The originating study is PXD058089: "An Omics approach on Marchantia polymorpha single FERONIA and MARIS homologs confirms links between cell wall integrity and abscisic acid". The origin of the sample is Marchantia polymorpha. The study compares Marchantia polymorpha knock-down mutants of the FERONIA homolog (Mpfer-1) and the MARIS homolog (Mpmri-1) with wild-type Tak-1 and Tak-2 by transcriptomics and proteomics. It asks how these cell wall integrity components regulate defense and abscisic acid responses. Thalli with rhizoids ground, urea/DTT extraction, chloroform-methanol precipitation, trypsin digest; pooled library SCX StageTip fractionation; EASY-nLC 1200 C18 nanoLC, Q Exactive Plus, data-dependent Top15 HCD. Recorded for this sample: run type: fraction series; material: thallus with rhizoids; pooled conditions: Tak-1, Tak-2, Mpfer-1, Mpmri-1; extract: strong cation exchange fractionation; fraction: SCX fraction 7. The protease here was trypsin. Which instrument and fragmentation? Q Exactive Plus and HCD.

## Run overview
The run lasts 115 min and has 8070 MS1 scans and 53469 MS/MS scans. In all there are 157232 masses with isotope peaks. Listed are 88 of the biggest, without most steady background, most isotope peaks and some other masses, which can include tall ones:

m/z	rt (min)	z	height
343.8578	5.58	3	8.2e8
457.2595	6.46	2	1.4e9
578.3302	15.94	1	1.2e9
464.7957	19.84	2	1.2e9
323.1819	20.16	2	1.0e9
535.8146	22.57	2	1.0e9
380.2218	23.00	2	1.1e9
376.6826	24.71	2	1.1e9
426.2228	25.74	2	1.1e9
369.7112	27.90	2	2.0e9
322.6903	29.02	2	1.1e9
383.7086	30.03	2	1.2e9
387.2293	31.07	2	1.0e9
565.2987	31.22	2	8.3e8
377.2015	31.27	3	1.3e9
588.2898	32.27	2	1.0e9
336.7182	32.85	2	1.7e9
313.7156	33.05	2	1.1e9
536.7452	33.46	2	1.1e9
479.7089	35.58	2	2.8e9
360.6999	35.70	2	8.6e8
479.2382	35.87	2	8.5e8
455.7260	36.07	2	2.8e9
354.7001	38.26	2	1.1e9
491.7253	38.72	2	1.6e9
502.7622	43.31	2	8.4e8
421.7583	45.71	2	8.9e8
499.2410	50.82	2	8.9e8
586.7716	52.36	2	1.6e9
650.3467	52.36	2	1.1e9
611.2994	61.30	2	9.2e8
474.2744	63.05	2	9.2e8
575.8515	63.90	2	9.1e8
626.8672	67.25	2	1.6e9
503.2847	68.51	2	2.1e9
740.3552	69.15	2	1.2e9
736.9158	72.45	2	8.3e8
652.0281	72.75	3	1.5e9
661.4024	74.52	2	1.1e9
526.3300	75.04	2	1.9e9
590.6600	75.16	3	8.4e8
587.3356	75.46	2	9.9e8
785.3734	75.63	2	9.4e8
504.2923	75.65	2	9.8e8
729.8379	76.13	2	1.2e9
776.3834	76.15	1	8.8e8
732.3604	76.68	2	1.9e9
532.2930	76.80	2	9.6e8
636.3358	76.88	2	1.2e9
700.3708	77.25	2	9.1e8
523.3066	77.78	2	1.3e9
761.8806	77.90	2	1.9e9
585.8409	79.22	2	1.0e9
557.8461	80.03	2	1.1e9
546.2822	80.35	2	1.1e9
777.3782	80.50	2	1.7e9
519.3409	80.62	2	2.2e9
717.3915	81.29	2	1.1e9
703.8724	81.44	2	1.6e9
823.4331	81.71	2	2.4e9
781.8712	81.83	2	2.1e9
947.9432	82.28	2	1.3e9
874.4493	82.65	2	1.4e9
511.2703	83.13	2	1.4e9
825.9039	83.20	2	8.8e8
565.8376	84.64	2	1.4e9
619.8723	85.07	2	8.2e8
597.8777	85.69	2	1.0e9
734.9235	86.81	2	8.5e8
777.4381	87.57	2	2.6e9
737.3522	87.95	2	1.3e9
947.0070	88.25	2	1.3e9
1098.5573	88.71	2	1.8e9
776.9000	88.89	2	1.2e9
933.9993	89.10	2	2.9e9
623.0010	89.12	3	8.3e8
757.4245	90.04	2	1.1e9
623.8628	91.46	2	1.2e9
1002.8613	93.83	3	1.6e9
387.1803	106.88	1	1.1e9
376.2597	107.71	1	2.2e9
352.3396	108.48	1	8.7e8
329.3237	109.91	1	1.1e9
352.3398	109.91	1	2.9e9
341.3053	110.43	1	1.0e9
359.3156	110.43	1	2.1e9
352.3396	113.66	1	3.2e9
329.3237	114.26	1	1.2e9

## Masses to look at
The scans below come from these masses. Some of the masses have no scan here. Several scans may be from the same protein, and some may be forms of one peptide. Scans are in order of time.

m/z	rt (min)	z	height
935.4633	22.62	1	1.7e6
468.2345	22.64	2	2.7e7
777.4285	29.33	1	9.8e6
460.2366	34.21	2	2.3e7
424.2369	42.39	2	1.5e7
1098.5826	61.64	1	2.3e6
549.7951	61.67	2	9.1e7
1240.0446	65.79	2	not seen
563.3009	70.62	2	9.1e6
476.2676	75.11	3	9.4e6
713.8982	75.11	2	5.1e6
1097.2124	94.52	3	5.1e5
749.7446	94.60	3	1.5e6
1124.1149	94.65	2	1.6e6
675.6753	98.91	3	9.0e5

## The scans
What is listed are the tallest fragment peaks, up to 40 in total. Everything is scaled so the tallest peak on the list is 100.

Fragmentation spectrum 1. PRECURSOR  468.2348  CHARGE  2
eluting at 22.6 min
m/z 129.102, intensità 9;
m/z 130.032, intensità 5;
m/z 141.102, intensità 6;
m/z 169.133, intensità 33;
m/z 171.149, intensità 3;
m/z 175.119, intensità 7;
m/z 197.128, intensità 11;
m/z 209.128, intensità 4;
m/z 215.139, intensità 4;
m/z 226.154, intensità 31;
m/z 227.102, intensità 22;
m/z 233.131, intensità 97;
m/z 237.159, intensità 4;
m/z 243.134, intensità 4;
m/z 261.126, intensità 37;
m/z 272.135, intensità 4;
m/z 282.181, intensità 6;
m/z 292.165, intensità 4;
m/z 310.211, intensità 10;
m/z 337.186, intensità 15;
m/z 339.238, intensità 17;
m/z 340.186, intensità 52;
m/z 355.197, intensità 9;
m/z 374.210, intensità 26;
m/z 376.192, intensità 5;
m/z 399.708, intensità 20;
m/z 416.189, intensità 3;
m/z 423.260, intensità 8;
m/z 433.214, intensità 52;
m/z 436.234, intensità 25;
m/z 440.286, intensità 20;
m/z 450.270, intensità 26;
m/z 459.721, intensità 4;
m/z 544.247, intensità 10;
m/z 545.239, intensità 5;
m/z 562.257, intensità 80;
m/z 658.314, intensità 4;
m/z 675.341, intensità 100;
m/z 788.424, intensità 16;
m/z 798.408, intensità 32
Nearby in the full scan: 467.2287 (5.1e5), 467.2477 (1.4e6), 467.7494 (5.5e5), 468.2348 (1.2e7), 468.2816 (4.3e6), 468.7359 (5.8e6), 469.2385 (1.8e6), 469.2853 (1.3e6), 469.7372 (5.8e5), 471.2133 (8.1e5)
Best match: M(ox)LLEGSNR, firm
Protein: Proteasome subunit alpha type (MARPO_0008s0273, A0A2R6XN50)
Peaks accounted for:
175.119 → y1
197.128 → b2-CH4SO
215.139 → internal-LE-CO
233.131 → a2
243.134 → internal-LE
261.126 → b2
272.135 → y2-NH3
310.211 → b3-CH4SO
374.210 → b3
376.192 → y3
416.189 → y4-NH3
433.214 → y4
436.234 → p-CH4SO^2+
459.721 → p-NH3^2+
544.247 → y5-H2O
562.257 → y5
658.314 → y6-NH3
675.341 → y6
788.424 → y7

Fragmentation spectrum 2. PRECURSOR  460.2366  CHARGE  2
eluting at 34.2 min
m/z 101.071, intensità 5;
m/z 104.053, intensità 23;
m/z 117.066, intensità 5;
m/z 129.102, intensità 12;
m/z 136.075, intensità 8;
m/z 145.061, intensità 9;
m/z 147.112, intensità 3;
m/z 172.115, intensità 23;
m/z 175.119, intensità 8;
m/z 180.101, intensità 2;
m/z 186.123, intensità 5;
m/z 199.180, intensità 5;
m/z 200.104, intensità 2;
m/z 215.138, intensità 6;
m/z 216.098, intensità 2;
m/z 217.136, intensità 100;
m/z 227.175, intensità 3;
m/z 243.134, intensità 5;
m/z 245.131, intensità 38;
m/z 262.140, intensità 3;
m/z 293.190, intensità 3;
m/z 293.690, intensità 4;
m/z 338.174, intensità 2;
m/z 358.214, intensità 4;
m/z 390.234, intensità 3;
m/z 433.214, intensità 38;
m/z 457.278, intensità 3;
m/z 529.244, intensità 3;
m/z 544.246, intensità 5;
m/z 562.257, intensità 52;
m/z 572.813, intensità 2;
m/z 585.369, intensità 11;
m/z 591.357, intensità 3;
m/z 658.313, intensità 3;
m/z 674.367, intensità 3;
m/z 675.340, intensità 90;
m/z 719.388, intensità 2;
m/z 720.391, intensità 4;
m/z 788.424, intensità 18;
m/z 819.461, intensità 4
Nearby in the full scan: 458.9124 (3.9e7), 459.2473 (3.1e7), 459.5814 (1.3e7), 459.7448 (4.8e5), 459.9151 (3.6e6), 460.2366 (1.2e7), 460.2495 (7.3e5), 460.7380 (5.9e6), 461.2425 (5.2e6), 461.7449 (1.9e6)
Relative to scan 1, this peptide measures about 16.00 Da lighter. The peaks in common include that scan's y1, y4, y5, y6 and y7. Shifted by that mass: that scan's b2 to 245.131, b3 to 358.214.
Best match: MLLEGSNR, firm
Protein: Proteasome subunit alpha type (MARPO_0008s0273, A0A2R6XN50)
Peaks accounted for:
104.053 → immonium M
117.066 → internal-GS-CO
145.061 → internal-GS
175.119 → y1
199.180 → internal-LL-CO
215.138 → internal-LE-CO
217.136 → a2
227.175 → internal-LL
243.134 → internal-LE
245.131 → b2
338.174 → y6^2+
358.214 → b3
433.214 → y4
544.246 → y5-H2O
562.257 → y5
658.313 → y6-NH3
675.340 → y6
788.424 → y7

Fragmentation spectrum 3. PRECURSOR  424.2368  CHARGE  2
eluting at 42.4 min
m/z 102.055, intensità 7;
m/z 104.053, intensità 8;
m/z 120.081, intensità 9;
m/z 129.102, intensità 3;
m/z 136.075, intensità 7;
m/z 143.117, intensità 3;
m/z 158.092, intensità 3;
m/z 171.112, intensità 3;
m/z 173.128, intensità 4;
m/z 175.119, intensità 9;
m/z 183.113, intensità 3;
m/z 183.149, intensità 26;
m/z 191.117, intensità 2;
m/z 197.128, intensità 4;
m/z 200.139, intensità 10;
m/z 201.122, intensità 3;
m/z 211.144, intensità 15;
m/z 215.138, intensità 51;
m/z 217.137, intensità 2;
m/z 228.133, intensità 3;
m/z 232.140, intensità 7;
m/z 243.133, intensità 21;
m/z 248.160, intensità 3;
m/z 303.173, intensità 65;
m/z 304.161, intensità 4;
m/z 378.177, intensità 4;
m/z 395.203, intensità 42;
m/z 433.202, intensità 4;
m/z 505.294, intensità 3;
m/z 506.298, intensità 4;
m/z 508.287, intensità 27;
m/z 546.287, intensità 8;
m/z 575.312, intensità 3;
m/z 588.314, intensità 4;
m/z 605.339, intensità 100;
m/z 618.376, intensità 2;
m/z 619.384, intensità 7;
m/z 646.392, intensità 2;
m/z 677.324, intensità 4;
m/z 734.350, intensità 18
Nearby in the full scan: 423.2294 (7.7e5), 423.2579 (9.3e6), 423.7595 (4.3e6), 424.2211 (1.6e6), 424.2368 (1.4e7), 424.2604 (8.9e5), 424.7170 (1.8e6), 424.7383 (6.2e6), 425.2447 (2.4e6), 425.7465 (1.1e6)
Best match: LEPLYGR, good
Protein: Calcineurin-like phosphoesterase domain-containing protein (AXG93_2446s1200, A0A176W6T2)
Peaks accounted for:
102.055 → immonium E
136.075 → immonium Y
158.092 → y1-NH3
175.119 → y1
183.149 → internal-PL-CO
211.144 → internal-PL
215.138 → a2
232.140 → y2
243.133 → b2
303.173 → y5^2+
378.177 → y3-NH3
395.203 → y3
508.287 → y4
588.314 → y5-NH3
605.339 → y5
Probably mixed in: LGMLEER (2+), giving b2 171.112, y2 304.161, y3 433.202, y4 546.287, y5 677.324, y6 734.350

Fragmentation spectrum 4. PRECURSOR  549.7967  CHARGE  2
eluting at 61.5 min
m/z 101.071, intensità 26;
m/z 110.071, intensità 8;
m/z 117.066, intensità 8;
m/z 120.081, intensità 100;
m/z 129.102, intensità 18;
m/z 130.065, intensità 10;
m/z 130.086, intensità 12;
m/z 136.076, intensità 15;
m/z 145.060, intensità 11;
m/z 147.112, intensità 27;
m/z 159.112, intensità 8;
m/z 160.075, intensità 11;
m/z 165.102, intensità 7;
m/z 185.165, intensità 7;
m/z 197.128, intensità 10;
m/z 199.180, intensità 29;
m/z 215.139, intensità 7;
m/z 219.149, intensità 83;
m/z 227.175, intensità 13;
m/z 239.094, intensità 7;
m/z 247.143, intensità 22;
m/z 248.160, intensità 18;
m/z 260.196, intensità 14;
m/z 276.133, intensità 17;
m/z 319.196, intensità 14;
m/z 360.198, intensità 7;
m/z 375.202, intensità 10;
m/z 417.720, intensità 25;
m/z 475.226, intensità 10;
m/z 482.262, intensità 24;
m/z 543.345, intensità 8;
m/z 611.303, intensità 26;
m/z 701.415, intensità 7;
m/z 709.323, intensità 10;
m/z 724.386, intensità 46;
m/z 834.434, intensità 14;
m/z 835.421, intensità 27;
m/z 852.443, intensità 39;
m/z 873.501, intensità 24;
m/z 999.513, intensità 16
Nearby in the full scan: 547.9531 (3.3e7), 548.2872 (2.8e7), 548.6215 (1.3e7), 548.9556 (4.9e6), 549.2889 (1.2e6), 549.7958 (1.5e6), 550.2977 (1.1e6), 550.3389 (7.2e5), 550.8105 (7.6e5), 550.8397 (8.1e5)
Best match: VFQIEYATK, firm
Protein: Proteasome subunit alpha type (MARPO_0008s0273, A0A2R6XN50)
Peaks accounted for:
101.071 → immonium Q
120.081 → immonium F
129.102 → y1-H2O
130.086 → y1-NH3
136.076 → immonium Y
147.112 → y1
219.149 → a2
247.143 → b2
248.160 → y2
276.133 → internal-FQ
319.196 → y3
375.202 → b3
417.720 → y7-H2O^2+
482.262 → y4
611.303 → y5
724.386 → y6
834.434 → y7-H2O
835.421 → y7-NH3
852.443 → y7
999.513 → y8

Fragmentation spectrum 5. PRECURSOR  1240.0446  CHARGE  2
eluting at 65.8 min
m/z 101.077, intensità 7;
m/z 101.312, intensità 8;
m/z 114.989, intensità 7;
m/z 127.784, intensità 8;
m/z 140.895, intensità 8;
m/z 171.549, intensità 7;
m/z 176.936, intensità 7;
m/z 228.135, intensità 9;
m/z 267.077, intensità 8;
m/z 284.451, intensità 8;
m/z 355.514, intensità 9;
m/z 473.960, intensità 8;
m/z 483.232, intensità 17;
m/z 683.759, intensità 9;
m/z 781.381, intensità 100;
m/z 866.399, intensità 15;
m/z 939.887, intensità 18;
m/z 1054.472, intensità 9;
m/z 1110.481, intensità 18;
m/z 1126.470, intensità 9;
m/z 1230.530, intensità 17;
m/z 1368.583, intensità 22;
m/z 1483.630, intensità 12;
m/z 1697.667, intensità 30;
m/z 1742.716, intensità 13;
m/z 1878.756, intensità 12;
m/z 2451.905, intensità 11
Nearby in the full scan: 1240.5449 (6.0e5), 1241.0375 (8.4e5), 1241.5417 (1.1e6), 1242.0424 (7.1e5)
Best match: NLSWVHEEDGAGETGDPATSYSR with an M+1 precursor, good
Protein: Calcineurin-like phosphoesterase domain-containing protein (AXG93_2446s1200, A0A176W6T2)
Peaks accounted for:
228.135 → b2
483.232 → b4-H2O
781.381 → y7
866.399 → b7
939.887 → y18^2+
1054.472 → y10
1110.481 → b9
1230.530 → p-H2O^2+
1368.583 → y14
1483.630 → y15
1878.756 → y18

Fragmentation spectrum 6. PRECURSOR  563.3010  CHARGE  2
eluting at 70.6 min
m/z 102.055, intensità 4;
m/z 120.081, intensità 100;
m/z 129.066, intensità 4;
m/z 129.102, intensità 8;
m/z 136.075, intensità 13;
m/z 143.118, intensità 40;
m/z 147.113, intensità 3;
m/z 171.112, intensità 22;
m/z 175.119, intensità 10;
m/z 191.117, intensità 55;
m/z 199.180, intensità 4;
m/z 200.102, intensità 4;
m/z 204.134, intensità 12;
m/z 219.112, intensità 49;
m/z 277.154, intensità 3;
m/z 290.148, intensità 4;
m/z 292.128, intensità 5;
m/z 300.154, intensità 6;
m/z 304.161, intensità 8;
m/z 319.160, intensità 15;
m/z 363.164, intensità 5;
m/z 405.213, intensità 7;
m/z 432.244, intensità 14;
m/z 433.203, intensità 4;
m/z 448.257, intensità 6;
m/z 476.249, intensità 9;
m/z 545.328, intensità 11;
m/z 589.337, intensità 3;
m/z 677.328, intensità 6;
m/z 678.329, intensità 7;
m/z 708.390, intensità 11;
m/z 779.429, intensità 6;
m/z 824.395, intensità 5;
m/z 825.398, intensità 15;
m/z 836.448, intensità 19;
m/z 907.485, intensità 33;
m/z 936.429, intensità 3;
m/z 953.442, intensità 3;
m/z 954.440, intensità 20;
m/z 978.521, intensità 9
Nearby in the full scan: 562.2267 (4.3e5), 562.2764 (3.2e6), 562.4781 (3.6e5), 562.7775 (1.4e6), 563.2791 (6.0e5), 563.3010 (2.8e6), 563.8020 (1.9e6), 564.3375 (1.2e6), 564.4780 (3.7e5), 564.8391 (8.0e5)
Best match: FAAGAYLIDGK, firm
Protein: Uncharacterized protein (AXG93_421s1140, A0A176VJH7)
Peaks accounted for:
120.081 → immonium F
129.066 → internal-AG
129.102 → y1-H2O
136.075 → immonium Y
147.113 → y1
191.117 → a2
200.102 → internal-AAG
204.134 → y2
219.112 → b2
277.154 → internal-YL
290.148 → b3
292.128 → internal-GAY
319.160 → y3
363.164 → internal-AGAY
405.213 → internal-GAYL
432.244 → y4
545.328 → y5
708.390 → y6
779.429 → y7
836.448 → y8
907.485 → y9
978.521 → y10
Probably mixed in: AVEFLMEER (2+), giving b2 171.112, y1 175.119, b3 300.154, y2 304.161, y3 433.203, y5 677.328, y6 824.395, y7 953.442

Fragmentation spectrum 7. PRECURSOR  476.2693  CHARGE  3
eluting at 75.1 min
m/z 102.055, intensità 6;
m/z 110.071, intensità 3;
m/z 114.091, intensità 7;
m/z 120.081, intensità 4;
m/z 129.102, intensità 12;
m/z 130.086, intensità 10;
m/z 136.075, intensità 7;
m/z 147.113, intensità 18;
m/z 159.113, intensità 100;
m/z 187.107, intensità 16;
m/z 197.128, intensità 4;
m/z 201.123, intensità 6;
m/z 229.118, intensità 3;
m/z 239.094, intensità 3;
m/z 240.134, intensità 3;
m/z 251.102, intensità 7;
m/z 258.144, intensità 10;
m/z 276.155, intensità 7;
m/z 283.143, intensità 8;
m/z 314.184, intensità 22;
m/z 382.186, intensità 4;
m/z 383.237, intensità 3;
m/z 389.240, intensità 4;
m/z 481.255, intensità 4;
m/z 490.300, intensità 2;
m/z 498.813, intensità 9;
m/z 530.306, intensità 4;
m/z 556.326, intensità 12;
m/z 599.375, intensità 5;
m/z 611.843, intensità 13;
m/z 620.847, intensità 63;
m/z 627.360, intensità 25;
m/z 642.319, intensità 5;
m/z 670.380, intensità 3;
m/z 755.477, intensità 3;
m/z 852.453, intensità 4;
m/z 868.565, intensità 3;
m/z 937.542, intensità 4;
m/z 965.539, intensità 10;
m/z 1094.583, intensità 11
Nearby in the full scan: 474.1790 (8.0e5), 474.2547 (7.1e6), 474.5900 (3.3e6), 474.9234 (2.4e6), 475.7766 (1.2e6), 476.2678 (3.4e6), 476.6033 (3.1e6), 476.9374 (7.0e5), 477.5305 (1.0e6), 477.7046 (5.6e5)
Best match: SVEDQLRPLLEK, firm
Protein: Calcineurin-like phosphoesterase domain-containing protein (AXG93_2446s1200, A0A176W6T2)
Peaks accounted for:
102.055 → immonium E
129.102 → y1-H2O
130.086 → y1-NH3
147.113 → y1
159.113 → a2
187.107 → b2
201.123 → internal-VE-CO
229.118 → internal-VE
258.144 → y2-H2O
276.155 → y2
389.240 → y3
490.300 → y8-NH3^2+
498.813 → y8^2+
556.326 → y9^2+
599.375 → y5
611.843 → y10-H2O^2+
620.847 → y10^2+
670.380 → y11^2+
755.477 → y6
868.565 → y7

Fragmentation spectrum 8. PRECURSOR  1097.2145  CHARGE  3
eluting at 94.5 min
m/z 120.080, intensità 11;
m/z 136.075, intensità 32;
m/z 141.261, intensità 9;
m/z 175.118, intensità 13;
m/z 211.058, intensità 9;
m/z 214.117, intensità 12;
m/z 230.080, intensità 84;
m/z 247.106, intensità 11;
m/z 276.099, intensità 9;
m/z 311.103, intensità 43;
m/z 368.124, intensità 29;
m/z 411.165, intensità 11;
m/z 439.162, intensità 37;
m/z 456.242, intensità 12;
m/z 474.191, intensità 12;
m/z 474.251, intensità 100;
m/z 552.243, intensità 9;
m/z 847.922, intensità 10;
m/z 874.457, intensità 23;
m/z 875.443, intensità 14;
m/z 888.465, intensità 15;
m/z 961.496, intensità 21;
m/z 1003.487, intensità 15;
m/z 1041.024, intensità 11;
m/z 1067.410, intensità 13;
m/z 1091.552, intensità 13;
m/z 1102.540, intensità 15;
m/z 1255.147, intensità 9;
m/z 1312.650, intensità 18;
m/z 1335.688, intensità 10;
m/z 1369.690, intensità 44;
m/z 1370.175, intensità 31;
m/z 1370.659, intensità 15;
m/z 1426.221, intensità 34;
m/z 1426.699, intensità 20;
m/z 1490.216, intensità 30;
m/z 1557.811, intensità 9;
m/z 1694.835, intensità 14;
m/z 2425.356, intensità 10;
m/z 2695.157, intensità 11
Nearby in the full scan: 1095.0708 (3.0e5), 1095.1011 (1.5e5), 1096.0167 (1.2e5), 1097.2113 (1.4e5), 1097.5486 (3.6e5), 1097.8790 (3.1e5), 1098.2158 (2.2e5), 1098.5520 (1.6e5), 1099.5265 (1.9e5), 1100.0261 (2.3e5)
Best match: YM(ox)GAIDDNTLVVTSVHDLQVVEEGTIPTEK, good
Protein: 5-formyltetrahydrofolate cyclo-ligase (AXG93_1335s1180, A0A176W8Y1)
Peaks accounted for:
136.075 → immonium Y
247.106 → b2-CH4SO
276.099 → internal-M(ox)GA
311.103 → b2
368.124 → b3
411.165 → a4
439.162 → b4
456.242 → y4-H2O
474.251 → y4
552.243 → b5
847.922 → y15^2+
874.457 → y8
888.465 → y16-H2O^2+
1003.487 → y9
1041.024 → y19^2+
1102.540 → y10
1312.650 → y12-NH3
1369.690 → y25^2+
1426.221 → y26^2+
1694.835 → y15

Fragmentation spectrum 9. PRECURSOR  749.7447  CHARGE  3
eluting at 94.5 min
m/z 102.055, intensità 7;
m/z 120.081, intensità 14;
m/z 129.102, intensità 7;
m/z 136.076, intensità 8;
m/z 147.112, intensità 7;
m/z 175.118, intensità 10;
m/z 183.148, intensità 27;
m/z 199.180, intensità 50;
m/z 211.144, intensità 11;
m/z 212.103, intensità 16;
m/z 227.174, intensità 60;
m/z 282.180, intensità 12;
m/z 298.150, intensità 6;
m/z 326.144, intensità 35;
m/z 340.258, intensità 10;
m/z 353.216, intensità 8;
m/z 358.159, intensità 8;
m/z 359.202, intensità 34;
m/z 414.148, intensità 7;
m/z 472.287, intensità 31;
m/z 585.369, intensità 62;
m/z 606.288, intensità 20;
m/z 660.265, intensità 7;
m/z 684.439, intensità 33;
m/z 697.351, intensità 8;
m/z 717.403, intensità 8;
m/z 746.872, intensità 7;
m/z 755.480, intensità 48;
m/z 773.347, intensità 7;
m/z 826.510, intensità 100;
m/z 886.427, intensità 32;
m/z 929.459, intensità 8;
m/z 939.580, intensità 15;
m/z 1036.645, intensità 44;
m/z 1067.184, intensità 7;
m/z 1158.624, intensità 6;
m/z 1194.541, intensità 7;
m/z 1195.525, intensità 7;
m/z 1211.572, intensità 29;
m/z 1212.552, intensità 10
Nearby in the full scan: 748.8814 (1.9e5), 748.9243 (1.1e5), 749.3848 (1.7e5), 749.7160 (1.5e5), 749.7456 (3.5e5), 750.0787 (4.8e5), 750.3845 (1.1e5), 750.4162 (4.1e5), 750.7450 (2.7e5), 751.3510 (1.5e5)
Best match: LIIDEGGGMPNNPIAAVILPSR, firm
Protein: Calcineurin-like phosphoesterase domain-containing protein (AXG93_2446s1200, A0A176W6T2)
Peaks accounted for:
102.055 → immonium E
175.118 → y1
183.148 → internal-PI-CO
199.180 → a2
211.144 → internal-PI
212.103 → internal-PN
227.174 → b2
282.180 → internal-PIA
326.144 → internal-PNN
340.258 → b3
353.216 → internal-PIAA
358.159 → internal-IDE
359.202 → y3
472.287 → y4
585.369 → y5
684.439 → y6
755.480 → y7
826.510 → y8
886.427 → b9
1036.645 → y10
1194.541 → b12-NH3
1211.572 → b12

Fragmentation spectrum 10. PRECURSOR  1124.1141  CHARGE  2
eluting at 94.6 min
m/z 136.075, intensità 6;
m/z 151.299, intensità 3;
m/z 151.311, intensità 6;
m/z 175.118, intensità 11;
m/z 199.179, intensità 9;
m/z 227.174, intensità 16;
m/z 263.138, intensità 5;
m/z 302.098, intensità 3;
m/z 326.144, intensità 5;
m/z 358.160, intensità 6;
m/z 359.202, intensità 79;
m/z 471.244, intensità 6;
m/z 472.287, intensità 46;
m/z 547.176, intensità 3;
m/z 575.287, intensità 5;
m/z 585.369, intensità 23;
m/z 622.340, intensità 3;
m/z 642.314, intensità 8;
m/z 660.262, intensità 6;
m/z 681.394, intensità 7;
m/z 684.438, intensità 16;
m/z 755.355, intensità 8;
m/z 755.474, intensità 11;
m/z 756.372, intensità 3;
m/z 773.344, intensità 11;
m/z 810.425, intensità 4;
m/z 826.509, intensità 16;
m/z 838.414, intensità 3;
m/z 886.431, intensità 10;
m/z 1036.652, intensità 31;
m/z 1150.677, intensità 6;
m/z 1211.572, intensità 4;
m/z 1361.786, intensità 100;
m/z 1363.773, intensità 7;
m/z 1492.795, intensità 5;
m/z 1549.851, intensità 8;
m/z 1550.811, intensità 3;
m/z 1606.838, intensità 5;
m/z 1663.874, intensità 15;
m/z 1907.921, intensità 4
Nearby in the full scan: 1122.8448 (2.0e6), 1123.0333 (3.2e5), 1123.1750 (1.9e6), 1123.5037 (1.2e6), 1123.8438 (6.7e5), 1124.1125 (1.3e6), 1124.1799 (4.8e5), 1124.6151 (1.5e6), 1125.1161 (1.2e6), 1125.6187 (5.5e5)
The same neutral mass as scan 9, in a different charge state and at about the same time. Recurring here: scan 9's y1, y3, y4, y5, y6, y7, y8 and y10.
Best match: LIIDEGGGMPNNPIAAVILPSR, firm
Protein: Calcineurin-like phosphoesterase domain-containing protein (AXG93_2446s1200, A0A176W6T2)
Peaks accounted for:
175.118 → y1
199.179 → a2
227.174 → b2
302.098 → internal-DEG
326.144 → internal-PNN
358.160 → internal-IDE
359.202 → y3
471.244 → internal-IIDE
472.287 → y4
585.369 → y5
681.394 → y13^2+
684.438 → y6
755.474 → y7
826.509 → y8
886.431 → b9
1036.652 → y10
1211.572 → b12
1361.786 → y13
1549.851 → y15
1663.874 → y17

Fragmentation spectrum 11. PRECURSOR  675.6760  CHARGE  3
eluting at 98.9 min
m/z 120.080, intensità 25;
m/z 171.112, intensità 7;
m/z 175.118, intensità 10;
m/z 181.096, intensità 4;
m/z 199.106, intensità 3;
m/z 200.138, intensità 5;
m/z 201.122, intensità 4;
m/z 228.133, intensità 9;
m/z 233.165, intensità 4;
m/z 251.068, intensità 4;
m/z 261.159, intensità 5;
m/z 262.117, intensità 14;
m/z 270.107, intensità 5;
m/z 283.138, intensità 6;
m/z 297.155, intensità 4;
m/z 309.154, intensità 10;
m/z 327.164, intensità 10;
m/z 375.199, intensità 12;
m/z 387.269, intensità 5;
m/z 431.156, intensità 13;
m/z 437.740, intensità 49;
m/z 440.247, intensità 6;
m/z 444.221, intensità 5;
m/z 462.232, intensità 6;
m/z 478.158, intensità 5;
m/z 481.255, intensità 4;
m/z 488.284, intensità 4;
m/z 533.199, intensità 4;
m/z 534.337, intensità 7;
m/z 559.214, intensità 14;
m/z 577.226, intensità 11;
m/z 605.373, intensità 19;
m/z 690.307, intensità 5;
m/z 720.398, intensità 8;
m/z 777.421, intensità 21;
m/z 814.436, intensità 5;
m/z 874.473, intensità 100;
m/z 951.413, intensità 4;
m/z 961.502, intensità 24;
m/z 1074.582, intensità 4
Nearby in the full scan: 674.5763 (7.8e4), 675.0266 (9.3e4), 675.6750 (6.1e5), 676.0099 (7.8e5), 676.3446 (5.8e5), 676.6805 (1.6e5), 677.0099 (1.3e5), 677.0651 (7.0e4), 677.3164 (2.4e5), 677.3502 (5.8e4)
Best match: no reliable match

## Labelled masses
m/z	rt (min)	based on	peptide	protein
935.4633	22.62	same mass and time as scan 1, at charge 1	M(ox)LLEGSNR	Proteasome subunit alpha type (A0A2R6XN50)
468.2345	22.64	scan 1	M(ox)LLEGSNR	Proteasome subunit alpha type (A0A2R6XN50)
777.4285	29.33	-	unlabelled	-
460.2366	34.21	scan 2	MLLEGSNR	Proteasome subunit alpha type (A0A2R6XN50)
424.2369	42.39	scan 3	LEPLYGR	Calcineurin-like phosphoesterase domain-containing protein (A0A176W6T2)
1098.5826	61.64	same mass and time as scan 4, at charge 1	VFQIEYATK	Proteasome subunit alpha type (A0A2R6XN50)
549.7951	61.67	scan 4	VFQIEYATK	Proteasome subunit alpha type (A0A2R6XN50)
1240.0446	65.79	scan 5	NLSWVHEEDGAGETGDPATSYSR with an M+1 precursor	Calcineurin-like phosphoesterase domain-containing protein (A0A176W6T2)
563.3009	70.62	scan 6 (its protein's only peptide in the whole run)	FAAGAYLIDGK	Uncharacterized protein (A0A176VJH7) (rests on one peptide)
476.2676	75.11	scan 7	SVEDQLRPLLEK	Calcineurin-like phosphoesterase domain-containing protein (A0A176W6T2)
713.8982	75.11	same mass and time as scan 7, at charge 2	SVEDQLRPLLEK	Calcineurin-like phosphoesterase domain-containing protein (A0A176W6T2)
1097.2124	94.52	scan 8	YM(ox)GAIDDNTLVVTSVHDLQVVEEGTIPTEK	5-formyltetrahydrofolate cyclo-ligase (A0A176W8Y1)
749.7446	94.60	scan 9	LIIDEGGGMPNNPIAAVILPSR	Calcineurin-like phosphoesterase domain-containing protein (A0A176W6T2)
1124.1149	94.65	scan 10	LIIDEGGGMPNNPIAAVILPSR	Calcineurin-like phosphoesterase domain-containing protein (A0A176W6T2)
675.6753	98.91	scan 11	unlabelled	-

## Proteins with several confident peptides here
- Scans 1, 2 and 4: 2 peptides of Proteasome subunit alpha type (MARPO_0008s0273, A0A2R6XN50). These scans cover residues 21-29 and 58-65 of its 164 residues.
- Scans 3, 5, 7, 9 and 10: 4 peptides of Calcineurin-like phosphoesterase domain-containing protein (AXG93_2446s1200, A0A176W6T2). These scans cover residues 186-208, 221-232, 239-245 and 277-298 of its 369 residues.